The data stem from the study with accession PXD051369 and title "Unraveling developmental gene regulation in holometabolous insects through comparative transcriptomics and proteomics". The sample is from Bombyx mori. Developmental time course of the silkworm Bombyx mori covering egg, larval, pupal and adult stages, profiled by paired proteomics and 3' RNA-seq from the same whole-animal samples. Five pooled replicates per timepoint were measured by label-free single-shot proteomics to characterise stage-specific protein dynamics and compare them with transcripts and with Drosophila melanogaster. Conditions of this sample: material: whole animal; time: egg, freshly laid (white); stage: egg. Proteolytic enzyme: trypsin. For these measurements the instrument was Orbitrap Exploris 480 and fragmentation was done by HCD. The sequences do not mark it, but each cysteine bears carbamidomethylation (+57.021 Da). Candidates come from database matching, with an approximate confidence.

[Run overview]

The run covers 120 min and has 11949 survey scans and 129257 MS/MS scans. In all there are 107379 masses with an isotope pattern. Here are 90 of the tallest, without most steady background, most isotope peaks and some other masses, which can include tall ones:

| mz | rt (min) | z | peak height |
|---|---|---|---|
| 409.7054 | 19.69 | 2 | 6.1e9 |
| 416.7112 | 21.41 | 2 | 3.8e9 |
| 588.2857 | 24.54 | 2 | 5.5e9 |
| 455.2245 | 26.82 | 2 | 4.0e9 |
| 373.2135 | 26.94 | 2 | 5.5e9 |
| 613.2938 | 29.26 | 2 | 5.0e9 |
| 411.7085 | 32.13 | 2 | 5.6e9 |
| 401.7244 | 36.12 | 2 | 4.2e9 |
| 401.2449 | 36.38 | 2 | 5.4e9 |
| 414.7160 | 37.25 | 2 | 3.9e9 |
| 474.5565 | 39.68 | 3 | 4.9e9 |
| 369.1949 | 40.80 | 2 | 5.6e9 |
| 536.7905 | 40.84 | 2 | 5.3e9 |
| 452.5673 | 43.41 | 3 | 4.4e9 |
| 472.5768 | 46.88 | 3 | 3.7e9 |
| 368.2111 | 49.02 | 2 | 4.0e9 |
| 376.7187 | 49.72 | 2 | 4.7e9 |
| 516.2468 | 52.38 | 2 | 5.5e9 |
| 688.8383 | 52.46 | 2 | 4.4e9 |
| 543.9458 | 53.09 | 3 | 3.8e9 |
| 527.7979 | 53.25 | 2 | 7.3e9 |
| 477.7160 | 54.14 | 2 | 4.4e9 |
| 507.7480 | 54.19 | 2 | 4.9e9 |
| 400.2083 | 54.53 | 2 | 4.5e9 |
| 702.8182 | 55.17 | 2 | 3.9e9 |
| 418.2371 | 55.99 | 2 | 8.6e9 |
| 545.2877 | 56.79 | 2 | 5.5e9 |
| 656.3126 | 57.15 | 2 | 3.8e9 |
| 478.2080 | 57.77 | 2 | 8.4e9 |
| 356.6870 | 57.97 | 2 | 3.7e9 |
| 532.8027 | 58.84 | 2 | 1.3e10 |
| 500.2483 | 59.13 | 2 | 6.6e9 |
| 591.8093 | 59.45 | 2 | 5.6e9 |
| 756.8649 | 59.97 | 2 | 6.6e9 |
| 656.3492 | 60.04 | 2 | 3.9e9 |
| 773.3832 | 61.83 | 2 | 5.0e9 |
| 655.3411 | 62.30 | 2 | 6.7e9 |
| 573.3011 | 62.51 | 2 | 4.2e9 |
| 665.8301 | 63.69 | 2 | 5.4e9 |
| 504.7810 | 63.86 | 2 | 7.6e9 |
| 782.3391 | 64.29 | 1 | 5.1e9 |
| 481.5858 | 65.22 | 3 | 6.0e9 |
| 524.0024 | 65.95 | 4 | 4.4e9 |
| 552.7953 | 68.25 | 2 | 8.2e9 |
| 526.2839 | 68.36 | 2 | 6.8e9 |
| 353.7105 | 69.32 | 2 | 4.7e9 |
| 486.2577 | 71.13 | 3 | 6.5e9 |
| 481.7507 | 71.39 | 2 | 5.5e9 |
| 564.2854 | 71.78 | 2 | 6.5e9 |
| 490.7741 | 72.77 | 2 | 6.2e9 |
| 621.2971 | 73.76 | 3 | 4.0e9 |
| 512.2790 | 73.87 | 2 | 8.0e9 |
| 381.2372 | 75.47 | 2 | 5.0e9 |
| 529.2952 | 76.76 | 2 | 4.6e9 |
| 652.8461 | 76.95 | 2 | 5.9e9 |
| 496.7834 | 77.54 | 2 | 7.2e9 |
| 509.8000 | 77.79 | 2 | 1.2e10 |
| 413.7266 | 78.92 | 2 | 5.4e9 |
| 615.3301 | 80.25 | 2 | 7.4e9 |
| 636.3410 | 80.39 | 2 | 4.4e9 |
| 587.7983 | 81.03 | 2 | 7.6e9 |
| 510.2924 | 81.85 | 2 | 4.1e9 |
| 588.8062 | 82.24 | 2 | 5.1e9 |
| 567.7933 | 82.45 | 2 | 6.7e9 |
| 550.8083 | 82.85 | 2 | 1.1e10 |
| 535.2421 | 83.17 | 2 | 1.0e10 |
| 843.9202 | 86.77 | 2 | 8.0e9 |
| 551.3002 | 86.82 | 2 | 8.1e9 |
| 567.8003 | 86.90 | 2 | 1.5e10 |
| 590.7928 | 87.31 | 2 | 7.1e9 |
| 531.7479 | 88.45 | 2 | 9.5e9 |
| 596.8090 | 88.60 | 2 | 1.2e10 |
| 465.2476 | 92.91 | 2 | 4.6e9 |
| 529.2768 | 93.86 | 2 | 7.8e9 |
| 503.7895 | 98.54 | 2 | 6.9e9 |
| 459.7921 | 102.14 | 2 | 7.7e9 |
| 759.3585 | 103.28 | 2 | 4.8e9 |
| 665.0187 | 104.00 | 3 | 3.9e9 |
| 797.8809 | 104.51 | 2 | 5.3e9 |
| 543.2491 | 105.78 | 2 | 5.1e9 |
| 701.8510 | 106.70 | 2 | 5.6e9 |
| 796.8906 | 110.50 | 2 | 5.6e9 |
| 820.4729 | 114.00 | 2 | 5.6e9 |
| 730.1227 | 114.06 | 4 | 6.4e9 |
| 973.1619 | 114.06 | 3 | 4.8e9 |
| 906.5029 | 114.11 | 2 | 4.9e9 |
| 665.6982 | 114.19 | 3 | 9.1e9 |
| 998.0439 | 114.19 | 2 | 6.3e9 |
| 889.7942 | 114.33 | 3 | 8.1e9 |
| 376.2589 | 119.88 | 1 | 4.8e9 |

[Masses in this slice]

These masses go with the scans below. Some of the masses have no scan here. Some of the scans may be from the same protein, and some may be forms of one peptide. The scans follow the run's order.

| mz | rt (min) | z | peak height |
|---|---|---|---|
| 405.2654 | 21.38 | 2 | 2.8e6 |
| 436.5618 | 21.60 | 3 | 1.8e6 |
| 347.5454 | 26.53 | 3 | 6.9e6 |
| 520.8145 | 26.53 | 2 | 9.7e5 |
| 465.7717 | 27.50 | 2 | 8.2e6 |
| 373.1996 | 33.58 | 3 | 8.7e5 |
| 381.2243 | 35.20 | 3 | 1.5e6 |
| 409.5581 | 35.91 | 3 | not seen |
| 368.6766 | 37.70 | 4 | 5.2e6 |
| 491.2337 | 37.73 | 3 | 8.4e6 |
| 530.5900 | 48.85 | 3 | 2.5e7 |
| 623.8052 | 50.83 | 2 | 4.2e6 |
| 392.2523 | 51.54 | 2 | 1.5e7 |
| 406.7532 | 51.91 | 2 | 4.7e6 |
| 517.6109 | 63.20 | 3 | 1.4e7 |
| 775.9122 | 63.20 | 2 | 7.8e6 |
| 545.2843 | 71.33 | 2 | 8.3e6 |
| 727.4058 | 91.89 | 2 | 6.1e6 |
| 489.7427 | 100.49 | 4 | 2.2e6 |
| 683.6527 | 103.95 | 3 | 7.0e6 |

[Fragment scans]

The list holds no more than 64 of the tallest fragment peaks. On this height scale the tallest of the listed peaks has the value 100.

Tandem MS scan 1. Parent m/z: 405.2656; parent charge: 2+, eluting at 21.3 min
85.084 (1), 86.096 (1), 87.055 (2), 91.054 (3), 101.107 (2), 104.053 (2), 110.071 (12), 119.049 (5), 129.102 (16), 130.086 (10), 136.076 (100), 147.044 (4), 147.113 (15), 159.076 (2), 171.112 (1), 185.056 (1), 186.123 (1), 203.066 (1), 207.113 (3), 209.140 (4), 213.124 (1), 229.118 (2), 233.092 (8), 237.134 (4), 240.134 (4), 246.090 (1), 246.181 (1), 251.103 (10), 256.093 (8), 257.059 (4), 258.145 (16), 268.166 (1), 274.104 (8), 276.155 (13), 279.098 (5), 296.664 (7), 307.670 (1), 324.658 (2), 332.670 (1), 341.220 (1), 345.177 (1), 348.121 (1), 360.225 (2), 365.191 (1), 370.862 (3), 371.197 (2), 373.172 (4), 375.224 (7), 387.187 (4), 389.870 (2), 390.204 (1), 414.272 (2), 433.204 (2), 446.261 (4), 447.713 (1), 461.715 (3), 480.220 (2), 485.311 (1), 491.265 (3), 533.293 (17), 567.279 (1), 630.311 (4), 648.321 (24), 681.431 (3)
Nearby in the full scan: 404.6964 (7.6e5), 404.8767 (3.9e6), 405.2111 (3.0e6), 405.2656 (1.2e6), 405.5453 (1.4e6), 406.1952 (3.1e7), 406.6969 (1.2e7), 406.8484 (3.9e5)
First choice: KPVAPVAK (0.90)
Protein: Microtubule-associated protein RP/EB family member 1 (693103, A0A8R2DNP2)
Fragment ions: 147.113 = y1; 414.272 = y4; 485.311 = y5; 681.431 = y7; 341.220 = y7^2; 129.102 = y1-18; 130.086 = y1-17; 101.107 = a1

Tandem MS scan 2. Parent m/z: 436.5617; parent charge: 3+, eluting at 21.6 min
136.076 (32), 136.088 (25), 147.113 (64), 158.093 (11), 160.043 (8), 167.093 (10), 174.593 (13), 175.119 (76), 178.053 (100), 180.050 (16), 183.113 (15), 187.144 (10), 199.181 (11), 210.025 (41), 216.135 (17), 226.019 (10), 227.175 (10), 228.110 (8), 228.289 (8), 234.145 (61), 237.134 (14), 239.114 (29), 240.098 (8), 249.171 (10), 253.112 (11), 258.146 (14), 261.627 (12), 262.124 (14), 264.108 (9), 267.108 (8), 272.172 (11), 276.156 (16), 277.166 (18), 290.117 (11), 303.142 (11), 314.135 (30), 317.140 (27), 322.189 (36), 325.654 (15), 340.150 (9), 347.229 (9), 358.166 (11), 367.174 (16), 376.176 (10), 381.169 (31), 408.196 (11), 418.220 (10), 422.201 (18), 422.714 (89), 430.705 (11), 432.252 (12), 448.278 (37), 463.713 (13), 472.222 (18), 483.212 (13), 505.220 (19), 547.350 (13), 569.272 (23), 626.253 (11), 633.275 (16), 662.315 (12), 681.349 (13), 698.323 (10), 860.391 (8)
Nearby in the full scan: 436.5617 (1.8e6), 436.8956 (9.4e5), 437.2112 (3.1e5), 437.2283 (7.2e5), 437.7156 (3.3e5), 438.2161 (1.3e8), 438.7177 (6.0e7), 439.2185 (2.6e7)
First choice: HTHEQQVTLSK (0.99)
Protein: Transcription termination factor 2 (A0A8R2M9A6)
Fragment ions: 147.113 = y1; 234.145 = y2; 347.229 = y3; 448.278 = y4; 547.350 = y5; 239.114 = b2; 376.176 = b3; 505.220 = b4; 253.112 = b4^2; 633.275 = b5; 317.140 = b5^2; 381.169 = b6^2; 860.391 = b7; 430.705 = b7^2; 216.135 = y2-18; 358.166 = b3-18; 472.222 = b8-18^2

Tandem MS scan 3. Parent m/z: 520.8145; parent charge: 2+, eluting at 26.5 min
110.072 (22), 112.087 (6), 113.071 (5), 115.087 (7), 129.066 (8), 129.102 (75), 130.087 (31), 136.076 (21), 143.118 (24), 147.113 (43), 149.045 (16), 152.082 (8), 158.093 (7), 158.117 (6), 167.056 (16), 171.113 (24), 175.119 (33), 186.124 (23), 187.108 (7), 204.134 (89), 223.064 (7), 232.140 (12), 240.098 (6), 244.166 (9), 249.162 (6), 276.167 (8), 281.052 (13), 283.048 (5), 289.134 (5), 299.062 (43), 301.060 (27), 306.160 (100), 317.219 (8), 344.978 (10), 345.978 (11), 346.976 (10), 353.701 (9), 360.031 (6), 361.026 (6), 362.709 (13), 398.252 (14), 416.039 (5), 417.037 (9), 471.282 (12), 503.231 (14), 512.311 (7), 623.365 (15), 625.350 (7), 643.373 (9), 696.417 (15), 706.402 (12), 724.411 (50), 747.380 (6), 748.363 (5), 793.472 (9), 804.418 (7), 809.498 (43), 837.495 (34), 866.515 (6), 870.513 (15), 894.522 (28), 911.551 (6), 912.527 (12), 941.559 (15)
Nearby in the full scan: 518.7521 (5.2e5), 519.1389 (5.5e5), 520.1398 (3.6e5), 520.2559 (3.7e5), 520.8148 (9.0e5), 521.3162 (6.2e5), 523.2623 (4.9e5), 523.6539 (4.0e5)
First choice: VAARPQTIGK (0.99)
Protein: Microtubule-associated protein RP/EB family member 1 (693103, A0A8R2DNP2)
Fragment ions: 147.113 = y1; 204.134 = y2; 317.219 = y3; 643.373 = y6; 870.513 = y8; 941.559 = y9; 471.282 = y9^2; 171.113 = b2; 398.252 = b4; 623.365 = b6; 724.411 = b7; 362.709 = b7^2; 837.495 = b8; 894.522 = b9; 129.102 = y1-18; 130.087 = y1-17; 186.124 = y2-18; 187.108 = y2-17; 706.402 = b7-18; 353.701 = b7-18^2; 143.118 = a2; 696.417 = a7; 809.498 = a8; 112.087 = imm R-17

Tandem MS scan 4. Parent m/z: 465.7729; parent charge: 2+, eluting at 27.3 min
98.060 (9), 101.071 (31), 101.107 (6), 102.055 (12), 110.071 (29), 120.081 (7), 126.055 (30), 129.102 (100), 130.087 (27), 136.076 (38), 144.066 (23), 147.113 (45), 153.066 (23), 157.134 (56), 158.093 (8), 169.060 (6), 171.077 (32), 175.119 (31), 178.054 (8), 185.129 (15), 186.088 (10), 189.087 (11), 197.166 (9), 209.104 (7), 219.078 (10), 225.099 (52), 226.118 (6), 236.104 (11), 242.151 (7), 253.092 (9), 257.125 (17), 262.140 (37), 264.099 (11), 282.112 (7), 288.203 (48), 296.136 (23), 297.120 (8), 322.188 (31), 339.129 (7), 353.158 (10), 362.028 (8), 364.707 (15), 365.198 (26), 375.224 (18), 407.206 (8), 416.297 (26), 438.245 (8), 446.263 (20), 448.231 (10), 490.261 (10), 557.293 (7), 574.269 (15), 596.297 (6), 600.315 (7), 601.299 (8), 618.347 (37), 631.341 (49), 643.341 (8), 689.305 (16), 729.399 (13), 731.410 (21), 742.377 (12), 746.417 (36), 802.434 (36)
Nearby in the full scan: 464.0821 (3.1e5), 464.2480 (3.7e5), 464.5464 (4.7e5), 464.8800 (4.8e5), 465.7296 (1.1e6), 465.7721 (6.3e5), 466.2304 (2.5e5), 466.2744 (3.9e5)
First choice: KAEGEKIR (0.80); alternatively KNLESALR (0.05)
Protein: Autophagy related protein Atg8 (692938, Q2F5R5), if the peptide is right
Fragment ions (top candidate): 175.119 = y1; 288.203 = y2; 416.297 = y3; 731.410 = y6; 802.434 = y7; 643.341 = b6; 158.093 = y1-17; 101.107 = a1; 102.055 = imm E

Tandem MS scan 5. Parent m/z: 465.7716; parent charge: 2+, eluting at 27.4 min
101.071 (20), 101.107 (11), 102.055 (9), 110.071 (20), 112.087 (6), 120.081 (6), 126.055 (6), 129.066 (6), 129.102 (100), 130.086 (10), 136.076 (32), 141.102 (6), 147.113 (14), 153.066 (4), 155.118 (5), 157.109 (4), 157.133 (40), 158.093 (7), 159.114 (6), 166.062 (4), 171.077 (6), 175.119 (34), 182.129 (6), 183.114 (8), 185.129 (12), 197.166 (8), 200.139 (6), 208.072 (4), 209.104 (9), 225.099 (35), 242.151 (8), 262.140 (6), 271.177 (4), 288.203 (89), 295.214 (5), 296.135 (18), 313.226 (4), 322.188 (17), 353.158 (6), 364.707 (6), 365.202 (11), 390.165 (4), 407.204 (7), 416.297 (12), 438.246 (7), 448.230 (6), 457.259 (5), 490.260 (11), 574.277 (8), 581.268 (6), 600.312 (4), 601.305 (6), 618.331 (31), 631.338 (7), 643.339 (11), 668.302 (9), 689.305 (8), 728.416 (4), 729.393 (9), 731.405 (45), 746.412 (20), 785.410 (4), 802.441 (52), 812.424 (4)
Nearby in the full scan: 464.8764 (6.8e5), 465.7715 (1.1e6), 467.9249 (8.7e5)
First choice: KAEGEKIR (0.85)
Protein: Autophagy related protein Atg8 (692938, Q2F5R5)
Fragment ions: 175.119 = y1; 288.203 = y2; 416.297 = y3; 731.405 = y6; 802.441 = y7; 200.139 = b2; 643.339 = b6; 157.109 = y1-18; 158.093 = y1-17; 271.177 = y2-17; 785.410 = y7-17; 182.129 = b2-18; 183.114 = b2-17; 101.107 = a1; 457.259 = prec-17^2; 102.055 = imm E; 112.087 = imm R-17

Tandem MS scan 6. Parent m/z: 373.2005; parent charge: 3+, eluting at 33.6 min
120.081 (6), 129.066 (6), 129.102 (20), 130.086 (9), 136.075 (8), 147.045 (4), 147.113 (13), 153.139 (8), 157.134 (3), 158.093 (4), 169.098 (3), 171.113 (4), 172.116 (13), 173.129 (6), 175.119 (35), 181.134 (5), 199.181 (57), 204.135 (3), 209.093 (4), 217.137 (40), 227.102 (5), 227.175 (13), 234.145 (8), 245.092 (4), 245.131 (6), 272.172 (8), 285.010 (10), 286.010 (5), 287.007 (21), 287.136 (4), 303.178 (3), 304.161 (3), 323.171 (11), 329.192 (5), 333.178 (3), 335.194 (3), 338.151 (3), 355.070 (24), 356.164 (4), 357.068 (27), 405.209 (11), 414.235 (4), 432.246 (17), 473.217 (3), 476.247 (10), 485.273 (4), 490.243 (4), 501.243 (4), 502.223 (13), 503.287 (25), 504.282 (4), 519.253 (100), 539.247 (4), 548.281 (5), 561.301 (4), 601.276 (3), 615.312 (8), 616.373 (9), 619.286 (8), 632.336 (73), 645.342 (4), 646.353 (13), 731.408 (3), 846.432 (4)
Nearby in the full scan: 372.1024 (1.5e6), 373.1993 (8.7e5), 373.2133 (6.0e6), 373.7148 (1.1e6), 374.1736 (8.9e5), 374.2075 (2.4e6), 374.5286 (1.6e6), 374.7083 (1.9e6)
First choice: ATVDGLEKER (0.90)
Protein: Microtubule-associated protein RP/EB family member 1 (693103, A0A8R2DNP2)
Fragment ions: 175.119 = y1; 304.161 = y2; 561.301 = y4; 731.408 = y6; 846.432 = y7; 158.093 = y1-17; 287.136 = y2-17

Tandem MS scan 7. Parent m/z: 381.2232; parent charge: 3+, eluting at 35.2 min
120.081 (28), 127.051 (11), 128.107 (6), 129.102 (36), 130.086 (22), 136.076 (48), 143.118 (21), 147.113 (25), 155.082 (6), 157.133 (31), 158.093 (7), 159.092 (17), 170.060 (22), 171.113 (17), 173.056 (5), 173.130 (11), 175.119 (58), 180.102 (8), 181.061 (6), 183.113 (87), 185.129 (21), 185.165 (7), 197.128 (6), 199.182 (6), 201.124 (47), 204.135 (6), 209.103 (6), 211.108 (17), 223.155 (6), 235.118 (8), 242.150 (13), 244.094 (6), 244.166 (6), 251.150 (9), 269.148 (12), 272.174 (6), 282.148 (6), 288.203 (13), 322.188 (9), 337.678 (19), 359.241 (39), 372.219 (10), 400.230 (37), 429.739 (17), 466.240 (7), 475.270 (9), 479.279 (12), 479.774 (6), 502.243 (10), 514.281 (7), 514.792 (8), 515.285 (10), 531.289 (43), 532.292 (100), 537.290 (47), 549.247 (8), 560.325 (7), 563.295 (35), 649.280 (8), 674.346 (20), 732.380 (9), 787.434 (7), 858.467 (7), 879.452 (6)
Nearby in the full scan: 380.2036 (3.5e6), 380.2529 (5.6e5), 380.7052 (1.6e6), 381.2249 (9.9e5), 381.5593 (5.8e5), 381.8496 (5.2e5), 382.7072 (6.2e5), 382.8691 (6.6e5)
First choice: LAVALHHGPAR (0.99)
Protein: Transcription termination factor 2 (A0A8R2M9A6)
Fragment ions: 175.119 = y1; 400.230 = y4; 537.290 = y5; 269.148 = y5^2; 674.346 = y6; 337.678 = y6^2; 787.434 = y7; 858.467 = y8; 429.739 = y8^2; 514.792 = y10^2; 185.129 = b2; 158.093 = y1-17; 475.270 = b10-18^2; 157.133 = a2; 242.150 = internal-AVA; 322.188 = internal-ALH

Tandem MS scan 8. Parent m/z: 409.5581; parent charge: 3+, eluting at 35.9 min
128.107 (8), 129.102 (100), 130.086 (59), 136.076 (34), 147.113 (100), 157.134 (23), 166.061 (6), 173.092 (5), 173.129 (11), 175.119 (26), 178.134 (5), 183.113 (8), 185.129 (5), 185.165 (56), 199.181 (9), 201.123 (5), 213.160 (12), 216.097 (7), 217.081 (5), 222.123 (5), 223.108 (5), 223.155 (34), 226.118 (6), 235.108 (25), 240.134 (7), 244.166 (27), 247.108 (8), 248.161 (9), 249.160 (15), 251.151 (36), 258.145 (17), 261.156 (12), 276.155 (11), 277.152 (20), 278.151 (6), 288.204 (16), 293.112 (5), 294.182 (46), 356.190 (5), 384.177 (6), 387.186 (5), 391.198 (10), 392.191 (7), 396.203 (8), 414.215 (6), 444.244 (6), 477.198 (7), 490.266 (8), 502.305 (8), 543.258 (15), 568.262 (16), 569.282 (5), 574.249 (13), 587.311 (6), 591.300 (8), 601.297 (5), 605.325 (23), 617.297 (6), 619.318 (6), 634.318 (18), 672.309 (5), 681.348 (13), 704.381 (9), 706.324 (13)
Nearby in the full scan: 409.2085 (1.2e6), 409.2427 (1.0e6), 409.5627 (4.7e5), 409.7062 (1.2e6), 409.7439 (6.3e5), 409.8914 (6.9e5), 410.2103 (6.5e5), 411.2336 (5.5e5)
First choice: LHSYHELVTK (0.90)
Protein: E3 UFM1-protein ligase 1 homolog (A0A8R2R2U3)
Fragment ions: 147.113 = y1; 248.161 = y2; 251.151 = b2; 384.177 = b6^2; 129.102 = y1-18; 130.086 = y1-17; 223.155 = a2; 543.258 = internal-YHEL; 136.076 = imm Y

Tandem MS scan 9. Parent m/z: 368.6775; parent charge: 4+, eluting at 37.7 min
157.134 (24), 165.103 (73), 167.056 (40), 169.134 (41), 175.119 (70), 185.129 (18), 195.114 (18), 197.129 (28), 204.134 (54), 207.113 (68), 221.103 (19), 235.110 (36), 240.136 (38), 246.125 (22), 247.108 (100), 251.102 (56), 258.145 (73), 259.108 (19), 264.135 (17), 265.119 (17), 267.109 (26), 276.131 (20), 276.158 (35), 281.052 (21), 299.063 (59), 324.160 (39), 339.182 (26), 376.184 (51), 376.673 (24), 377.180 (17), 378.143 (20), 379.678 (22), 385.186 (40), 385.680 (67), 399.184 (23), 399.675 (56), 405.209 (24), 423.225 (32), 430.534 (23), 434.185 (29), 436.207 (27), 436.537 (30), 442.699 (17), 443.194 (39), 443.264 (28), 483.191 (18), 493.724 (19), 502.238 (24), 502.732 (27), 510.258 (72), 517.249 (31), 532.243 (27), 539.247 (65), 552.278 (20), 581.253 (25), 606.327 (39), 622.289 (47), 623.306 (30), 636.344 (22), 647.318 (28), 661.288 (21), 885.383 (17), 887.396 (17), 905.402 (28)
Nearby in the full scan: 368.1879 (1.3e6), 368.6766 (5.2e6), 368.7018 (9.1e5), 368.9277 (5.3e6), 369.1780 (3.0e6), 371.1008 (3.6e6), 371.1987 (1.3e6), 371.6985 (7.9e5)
First choice: FQYKEEHSFEK (0.99)
Protein: Autophagy related protein Atg8 (692938, Q2F5R5)
Fragment ions: 276.158 = y2; 423.225 = y3; 510.258 = y4; 647.318 = y5; 324.160 = y5^2; 905.402 = y7; 517.249 = y8^2; 276.131 = b2; 258.145 = y2-18; 405.209 = y3-18; 379.678 = y6-18^2; 887.396 = y7-18; 259.108 = b2-17

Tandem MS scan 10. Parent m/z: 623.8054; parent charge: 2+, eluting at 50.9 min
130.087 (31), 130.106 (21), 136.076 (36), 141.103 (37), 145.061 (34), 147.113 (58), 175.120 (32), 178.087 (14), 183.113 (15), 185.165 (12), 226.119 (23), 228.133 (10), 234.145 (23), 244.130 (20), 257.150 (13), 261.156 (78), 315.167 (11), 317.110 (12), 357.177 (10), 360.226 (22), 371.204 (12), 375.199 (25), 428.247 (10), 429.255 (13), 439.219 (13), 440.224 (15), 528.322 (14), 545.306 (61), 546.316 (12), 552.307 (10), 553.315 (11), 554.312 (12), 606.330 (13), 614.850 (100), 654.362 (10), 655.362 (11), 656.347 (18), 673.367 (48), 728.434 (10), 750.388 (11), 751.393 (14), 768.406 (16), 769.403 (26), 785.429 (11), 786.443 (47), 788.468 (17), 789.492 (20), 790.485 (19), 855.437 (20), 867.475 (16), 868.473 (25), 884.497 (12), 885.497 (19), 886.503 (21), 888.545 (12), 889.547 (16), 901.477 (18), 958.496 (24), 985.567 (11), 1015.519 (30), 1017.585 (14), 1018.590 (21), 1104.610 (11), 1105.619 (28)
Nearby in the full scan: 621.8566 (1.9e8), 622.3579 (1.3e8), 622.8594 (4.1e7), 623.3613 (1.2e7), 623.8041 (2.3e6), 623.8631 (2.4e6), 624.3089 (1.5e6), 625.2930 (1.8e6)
First choice: SGSGGDLQGLAER (0.99)
Protein: TLDc domain-containing protein (A0A8R2HMR4)
Fragment ions: 175.120 = y1; 375.199 = y3; 545.306 = y5; 673.367 = y6; 786.443 = y7; 901.477 = y8; 958.496 = y9; 1015.519 = y10; 145.061 = b2; 317.110 = internal-SGGD; 357.177 = internal-DLQ

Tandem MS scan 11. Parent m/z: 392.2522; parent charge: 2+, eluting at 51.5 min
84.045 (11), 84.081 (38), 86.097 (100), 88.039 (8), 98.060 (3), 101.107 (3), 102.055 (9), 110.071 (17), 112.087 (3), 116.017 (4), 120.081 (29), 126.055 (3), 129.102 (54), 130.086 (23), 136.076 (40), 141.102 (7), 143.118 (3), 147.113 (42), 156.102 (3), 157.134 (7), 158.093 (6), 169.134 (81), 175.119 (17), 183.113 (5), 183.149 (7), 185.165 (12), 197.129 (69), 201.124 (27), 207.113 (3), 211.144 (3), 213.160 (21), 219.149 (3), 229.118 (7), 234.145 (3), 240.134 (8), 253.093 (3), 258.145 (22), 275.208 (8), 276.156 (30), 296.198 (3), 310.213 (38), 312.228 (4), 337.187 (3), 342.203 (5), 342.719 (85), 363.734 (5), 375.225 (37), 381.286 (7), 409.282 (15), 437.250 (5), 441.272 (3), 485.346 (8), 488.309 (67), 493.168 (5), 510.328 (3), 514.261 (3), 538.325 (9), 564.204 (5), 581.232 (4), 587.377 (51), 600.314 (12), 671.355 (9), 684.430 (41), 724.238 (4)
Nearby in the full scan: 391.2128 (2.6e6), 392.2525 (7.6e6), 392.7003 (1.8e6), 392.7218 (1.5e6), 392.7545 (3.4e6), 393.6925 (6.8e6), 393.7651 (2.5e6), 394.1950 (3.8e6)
First choice: VPVIVEK (0.95)
Protein: Autophagy related protein Atg8 (692938, Q2F5R5)
Fragment ions: 147.113 = y1; 276.156 = y2; 375.225 = y3; 488.309 = y4; 587.377 = y5; 684.430 = y6; 342.719 = y6^2; 197.129 = b2; 296.198 = b3; 409.282 = b4; 129.102 = y1-18; 130.086 = y1-17; 258.145 = y2-18; 169.134 = a2; 381.286 = a4; 185.165 = internal-VI-28; 201.124 = internal-VE-28; 213.160 = internal-VI; 229.118 = internal-VE; 310.213 = internal-PVI; 312.228 = internal-VIV; 342.203 = internal-IVE; 441.272 = internal-VIVE; 538.325 = internal-PVIVE; 84.045 = imm E-18; 84.081 = imm K-17; 86.097 = imm L/I; 101.107 = imm K; 102.055 = imm E

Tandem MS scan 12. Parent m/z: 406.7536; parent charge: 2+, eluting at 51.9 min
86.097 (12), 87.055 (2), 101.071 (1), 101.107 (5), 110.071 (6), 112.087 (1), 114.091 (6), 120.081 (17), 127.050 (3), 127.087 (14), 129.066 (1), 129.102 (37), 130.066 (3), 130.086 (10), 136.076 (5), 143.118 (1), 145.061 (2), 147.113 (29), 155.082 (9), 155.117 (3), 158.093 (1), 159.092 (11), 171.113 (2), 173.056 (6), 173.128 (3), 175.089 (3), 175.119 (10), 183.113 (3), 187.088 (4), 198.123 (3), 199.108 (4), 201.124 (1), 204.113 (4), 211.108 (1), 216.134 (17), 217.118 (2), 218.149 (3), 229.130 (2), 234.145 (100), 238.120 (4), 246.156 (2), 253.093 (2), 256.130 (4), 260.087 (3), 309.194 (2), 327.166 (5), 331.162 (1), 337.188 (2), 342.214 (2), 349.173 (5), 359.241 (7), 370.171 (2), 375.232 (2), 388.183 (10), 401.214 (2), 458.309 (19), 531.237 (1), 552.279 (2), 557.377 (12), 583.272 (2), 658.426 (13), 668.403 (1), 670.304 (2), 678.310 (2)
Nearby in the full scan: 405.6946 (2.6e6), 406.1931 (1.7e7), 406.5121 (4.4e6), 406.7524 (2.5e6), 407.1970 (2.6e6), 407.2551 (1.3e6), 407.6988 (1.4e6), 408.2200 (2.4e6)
First choice: GPTVVLAR (0.99)
Protein: TLDc domain-containing protein (A0A8R2HMR4)
Fragment ions: 175.119 = y1; 246.156 = y2; 359.241 = y3; 458.309 = y4; 557.377 = y5; 658.426 = y6; 155.082 = b2; 256.130 = b3; 158.093 = y1-17; 229.130 = y2-17; 342.214 = y3-17; 238.120 = b3-18; 337.188 = b4-18; 127.087 = a2; 86.097 = imm L/I; 112.087 = imm R-17

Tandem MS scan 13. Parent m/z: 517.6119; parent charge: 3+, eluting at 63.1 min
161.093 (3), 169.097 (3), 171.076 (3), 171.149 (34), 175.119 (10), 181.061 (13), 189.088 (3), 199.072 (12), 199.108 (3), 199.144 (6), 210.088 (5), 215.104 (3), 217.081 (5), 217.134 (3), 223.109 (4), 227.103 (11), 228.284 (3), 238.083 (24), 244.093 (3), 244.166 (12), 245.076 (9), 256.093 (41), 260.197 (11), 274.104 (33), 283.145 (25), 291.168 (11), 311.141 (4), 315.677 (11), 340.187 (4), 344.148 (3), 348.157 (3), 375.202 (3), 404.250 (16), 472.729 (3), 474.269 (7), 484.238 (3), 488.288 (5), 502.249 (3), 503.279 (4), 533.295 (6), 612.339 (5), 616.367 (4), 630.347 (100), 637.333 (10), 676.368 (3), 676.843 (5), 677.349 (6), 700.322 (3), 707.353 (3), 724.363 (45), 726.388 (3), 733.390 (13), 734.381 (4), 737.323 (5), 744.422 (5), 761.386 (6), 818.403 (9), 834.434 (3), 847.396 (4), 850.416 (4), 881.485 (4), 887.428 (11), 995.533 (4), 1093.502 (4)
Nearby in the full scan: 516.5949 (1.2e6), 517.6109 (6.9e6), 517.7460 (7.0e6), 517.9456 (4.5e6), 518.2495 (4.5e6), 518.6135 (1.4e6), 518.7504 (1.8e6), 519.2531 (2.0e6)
First choice: VVDELNHQINELK (0.90)
Protein: Microtubule-associated protein RP/EB family member 1 (693103, A0A8R2DNP2)
Fragment ions: 260.197 = y2; 503.279 = y4; 616.367 = y5; 744.422 = y6; 881.485 = y7; 995.533 = y8; 676.843 = y11^2; 726.388 = y12^2; 199.144 = b2; 171.149 = a2; 677.349 = y11^2 13C

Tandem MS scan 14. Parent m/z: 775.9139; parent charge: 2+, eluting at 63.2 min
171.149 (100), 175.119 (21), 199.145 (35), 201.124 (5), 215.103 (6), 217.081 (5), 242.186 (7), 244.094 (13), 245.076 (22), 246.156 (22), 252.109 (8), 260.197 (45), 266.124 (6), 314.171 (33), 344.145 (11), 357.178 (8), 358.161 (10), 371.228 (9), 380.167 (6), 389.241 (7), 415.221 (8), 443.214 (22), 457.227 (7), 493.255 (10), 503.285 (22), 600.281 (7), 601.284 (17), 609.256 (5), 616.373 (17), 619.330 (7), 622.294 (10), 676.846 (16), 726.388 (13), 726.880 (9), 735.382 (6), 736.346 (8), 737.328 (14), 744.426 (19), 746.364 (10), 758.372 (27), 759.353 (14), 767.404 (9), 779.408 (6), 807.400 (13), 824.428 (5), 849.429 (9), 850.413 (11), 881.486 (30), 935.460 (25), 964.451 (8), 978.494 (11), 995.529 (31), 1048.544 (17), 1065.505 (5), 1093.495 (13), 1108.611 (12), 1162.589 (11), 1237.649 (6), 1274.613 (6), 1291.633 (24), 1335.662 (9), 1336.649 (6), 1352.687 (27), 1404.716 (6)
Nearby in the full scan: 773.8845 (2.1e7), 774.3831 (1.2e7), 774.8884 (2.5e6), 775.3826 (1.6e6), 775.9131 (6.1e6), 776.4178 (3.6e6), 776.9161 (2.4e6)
The same neutral mass as scan 13, at another charge and at about the same time. Shared peaks include that scan's b2, y2, y4, y5, y6, y7, y8 and y11^2.
First choice: VVDELNHQINELK (0.99)
Protein: Microtubule-associated protein RP/EB family member 1 (693103, A0A8R2DNP2)
Fragment ions: 260.197 = y2; 389.241 = y3; 503.285 = y4; 616.373 = y5; 744.426 = y6; 881.486 = y7; 995.529 = y8; 1108.611 = y9; 1237.649 = y10; 619.330 = y10^2; 1352.687 = y11; 676.846 = y11^2; 199.145 = b2; 314.171 = b3; 443.214 = b4; 807.400 = b7; 935.460 = b8; 1048.544 = b9; 1162.589 = b10; 1291.633 = b11; 1404.716 = b12; 242.186 = y2-18; 371.228 = y3-18; 978.494 = y8-17; 1335.662 = y11-17; 1274.613 = b11-17; 171.149 = a2; 415.221 = a4; 779.408 = a7; 767.404 = prec-17^2; 215.103 = internal-VD; 217.081 = internal-DE-28; 244.094 = internal-NE; 245.076 = internal-DE; 252.109 = internal-NH; 266.124 = internal-HQ; 344.145 = internal-VDE; 357.178 = internal-ELN; 358.161 = internal-DEL; 380.167 = internal-NHQ; 457.227 = internal-VDEL; 493.255 = internal-LNHQ

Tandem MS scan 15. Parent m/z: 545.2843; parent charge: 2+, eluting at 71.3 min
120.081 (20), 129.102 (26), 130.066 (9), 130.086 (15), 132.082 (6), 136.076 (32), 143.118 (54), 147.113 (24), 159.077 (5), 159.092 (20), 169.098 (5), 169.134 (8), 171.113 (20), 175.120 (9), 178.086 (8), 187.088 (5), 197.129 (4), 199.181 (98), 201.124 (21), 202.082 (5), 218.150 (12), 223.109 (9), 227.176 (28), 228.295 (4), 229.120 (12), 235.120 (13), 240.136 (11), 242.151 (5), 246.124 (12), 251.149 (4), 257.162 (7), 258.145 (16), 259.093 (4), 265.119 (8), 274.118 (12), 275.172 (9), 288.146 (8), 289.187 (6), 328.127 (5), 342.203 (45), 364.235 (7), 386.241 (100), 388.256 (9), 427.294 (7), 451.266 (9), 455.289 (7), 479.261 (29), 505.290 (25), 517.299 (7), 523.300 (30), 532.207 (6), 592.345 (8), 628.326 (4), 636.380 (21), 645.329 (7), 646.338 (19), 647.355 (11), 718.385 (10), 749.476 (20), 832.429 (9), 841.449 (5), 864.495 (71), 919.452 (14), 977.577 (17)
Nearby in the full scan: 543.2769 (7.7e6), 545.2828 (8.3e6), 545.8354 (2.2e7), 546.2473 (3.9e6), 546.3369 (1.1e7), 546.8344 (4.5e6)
First choice: GLSWEEIQK (0.99)
Protein: Transcription termination factor 2 (A0A8R2M9A6)
Fragment ions: 147.113 = y1; 275.172 = y2; 388.256 = y3; 517.299 = y4; 646.338 = y5; 919.452 = y7; 171.113 = b2; 258.145 = b3; 129.102 = y1-18; 130.086 = y1-17; 257.162 = y2-18; 628.326 = y5-18; 240.136 = b3-18; 143.118 = a2; 532.207 = internal-SWEE; 159.092 = imm W
Likely interfering peptide: LLDIIHPAAK (2+), giving 218.150 = y2; 227.176 = b2; 289.187 = y3; 342.203 = b3; 386.241 = y4; 455.289 = b4; 523.300 = y5; 636.380 = y6; 864.495 = y8; 977.577 = y9

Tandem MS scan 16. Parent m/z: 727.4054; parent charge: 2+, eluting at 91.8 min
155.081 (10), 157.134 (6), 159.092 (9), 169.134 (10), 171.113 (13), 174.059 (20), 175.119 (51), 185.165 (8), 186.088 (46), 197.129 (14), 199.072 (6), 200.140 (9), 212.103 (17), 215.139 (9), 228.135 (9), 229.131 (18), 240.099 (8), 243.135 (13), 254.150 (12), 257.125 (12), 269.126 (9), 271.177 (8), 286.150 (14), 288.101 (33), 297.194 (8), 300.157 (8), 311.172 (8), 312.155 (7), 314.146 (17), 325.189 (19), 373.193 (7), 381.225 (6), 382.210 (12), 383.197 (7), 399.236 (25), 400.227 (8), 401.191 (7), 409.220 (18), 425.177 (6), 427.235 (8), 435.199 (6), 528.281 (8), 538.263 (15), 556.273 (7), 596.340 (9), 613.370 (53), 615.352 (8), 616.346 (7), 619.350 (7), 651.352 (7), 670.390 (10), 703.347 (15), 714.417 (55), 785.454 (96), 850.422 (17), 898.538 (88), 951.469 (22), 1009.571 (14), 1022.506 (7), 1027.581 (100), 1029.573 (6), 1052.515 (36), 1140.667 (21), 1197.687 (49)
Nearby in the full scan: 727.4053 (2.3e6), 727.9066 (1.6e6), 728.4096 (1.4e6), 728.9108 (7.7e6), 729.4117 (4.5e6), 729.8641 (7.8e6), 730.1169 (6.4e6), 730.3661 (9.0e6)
First choice: GAGAGLELATPVLER (0.99)
Protein: TLDc domain-containing protein (A0A8R2HMR4)
Fragment ions: 175.119 = y1; 613.370 = y5; 714.417 = y6; 785.454 = y7; 898.538 = y8; 1027.581 = y9; 1140.667 = y10; 1197.687 = y11; 186.088 = b3; 257.125 = b4; 314.146 = b5; 427.235 = b6; 556.273 = b7; 286.150 = y2-18; 399.236 = y3-18; 596.340 = y5-17; 1009.571 = y9-18; 409.220 = b6-18; 538.263 = b7-18; 651.352 = b8-18; 229.131 = a4; 528.281 = a7; 169.134 = internal-PV-28; 171.113 = internal-GL; 197.129 = internal-PV; 215.139 = internal-LE-28; 243.135 = internal-LE; 300.157 = internal-GLE

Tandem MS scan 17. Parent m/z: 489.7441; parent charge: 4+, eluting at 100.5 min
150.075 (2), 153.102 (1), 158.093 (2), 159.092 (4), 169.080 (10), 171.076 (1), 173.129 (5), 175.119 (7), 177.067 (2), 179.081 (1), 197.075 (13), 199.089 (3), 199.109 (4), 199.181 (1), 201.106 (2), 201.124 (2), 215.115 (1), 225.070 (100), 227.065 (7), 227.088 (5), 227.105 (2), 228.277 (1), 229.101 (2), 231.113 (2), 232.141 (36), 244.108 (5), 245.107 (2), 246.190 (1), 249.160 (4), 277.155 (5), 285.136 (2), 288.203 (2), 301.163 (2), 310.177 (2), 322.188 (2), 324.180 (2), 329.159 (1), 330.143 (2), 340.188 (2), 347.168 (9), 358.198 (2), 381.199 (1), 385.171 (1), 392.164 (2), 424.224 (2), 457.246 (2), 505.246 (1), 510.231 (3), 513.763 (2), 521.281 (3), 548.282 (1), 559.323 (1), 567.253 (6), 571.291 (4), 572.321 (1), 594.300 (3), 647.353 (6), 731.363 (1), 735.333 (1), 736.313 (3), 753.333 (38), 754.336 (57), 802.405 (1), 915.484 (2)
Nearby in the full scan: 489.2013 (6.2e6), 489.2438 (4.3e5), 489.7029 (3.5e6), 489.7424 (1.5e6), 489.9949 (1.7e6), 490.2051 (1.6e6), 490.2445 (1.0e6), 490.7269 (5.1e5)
First choice: YLFPMYPELAHHFYK (0.90)
Protein: TLDc domain-containing protein (A0A8R2HMR4)
Fragment ions: 310.177 = y2; 457.246 = y3; 594.300 = y4; 731.363 = y5; 802.405 = y6; 915.484 = y7; 571.291 = y9^2; 381.199 = y9^3; 277.155 = b2; 424.224 = b3; 521.281 = b4; 513.763 = y8-18^2; 249.160 = a2

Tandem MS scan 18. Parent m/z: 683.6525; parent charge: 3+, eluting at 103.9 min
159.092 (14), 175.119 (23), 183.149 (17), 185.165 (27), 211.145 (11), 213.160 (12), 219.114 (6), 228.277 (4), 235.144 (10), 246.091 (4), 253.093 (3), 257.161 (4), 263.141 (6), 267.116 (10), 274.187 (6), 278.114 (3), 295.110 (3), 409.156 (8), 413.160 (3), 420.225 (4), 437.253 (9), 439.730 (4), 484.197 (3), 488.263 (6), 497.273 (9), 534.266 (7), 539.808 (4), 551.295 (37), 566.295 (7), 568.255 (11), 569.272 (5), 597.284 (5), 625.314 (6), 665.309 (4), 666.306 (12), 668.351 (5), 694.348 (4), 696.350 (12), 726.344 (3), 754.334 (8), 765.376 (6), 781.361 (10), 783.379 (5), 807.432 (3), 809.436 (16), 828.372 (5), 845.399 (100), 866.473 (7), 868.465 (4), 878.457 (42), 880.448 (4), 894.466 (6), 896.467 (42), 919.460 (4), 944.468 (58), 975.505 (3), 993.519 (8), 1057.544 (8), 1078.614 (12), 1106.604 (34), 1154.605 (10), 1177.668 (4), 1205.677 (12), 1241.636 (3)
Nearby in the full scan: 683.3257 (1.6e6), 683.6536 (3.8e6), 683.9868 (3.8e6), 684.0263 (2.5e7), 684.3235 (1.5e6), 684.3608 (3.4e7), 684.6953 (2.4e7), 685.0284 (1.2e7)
First choice: HDMLAWVNDCLQSNFAK (0.90)
Protein: Microtubule-associated protein RP/EB family member 1 (693103, A0A8R2DNP2)
Fragment ions: 566.295 = y5; 694.348 = y6; 807.432 = y7; 253.093 = b2; 568.255 = b5; 754.334 = b6; 726.344 = a6; 159.092 = imm W

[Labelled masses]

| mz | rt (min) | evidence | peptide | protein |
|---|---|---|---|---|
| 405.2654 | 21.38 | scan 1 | KPVAPVAK | Microtubule-associated protein RP/EB family member 1 (A0A8R2DNP2) |
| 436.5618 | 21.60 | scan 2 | HTHEQQVTLSK | Transcription termination factor 2 (A0A8R2M9A6) |
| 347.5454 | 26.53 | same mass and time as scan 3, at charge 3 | VAARPQTIGK | Microtubule-associated protein RP/EB family member 1 (A0A8R2DNP2) |
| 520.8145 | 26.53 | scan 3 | VAARPQTIGK | Microtubule-associated protein RP/EB family member 1 (A0A8R2DNP2) |
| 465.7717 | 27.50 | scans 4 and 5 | KAEGEKIR | Autophagy related protein Atg8 (Q2F5R5) |
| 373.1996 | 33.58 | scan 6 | ATVDGLEKER | Microtubule-associated protein RP/EB family member 1 (A0A8R2DNP2) |
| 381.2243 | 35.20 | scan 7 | LAVALHHGPAR | Transcription termination factor 2 (A0A8R2M9A6) |
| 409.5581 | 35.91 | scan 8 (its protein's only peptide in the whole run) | LHSYHELVTK | E3 UFM1-protein ligase 1 homolog (A0A8R2R2U3) (rests on one peptide) |
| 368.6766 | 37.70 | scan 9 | FQYKEEHSFEK | Autophagy related protein Atg8 (Q2F5R5) |
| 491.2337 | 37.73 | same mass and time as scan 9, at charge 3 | FQYKEEHSFEK | Autophagy related protein Atg8 (Q2F5R5) |
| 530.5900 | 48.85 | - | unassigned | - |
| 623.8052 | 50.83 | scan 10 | SGSGGDLQGLAER | TLDc domain-containing protein (A0A8R2HMR4) |
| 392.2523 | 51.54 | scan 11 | VPVIVEK | Autophagy related protein Atg8 (Q2F5R5) |
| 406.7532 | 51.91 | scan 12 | GPTVVLAR | TLDc domain-containing protein (A0A8R2HMR4) |
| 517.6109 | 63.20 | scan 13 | VVDELNHQINELK | Microtubule-associated protein RP/EB family member 1 (A0A8R2DNP2) |
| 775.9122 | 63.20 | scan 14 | VVDELNHQINELK | Microtubule-associated protein RP/EB family member 1 (A0A8R2DNP2) |
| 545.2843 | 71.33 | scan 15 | GLSWEEIQK | Transcription termination factor 2 (A0A8R2M9A6) |
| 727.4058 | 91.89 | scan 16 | GAGAGLELATPVLER | TLDc domain-containing protein (A0A8R2HMR4) |
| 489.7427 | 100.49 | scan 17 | YLFPMYPELAHHFYK | TLDc domain-containing protein (A0A8R2HMR4) |
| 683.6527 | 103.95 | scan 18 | HDMLAWVNDCLQSNFAK | Microtubule-associated protein RP/EB family member 1 (A0A8R2DNP2) |

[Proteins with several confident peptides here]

- Scans 1, 3, 6, 13, 14 and 18: 5 peptides of Microtubule-associated protein RP/EB family member 1 (693103, A0A8R2DNP2). These scans cover residues 18-34, 150-167 and 192-214 of its 278 residues.
- Scans 2, 7 and 15: 3 peptides of Transcription termination factor 2 (A0A8R2M9A6). These scans cover residues 611-619, 768-778 and 919-929 of its 1263 residues.
- Scans 5, 9 and 11: 3 peptides of Autophagy related protein Atg8 (692938, Q2F5R5). These scans cover residues 3-13, 15-22 and 29-35 of its 117 residues. Scan 4 may belong here too.
- Scans 10, 12, 16 and 17: 4 peptides of TLDc domain-containing protein (A0A8R2HMR4). These scans cover residues 31-43, 82-96, 238-252 and 329-336 of its 486 residues.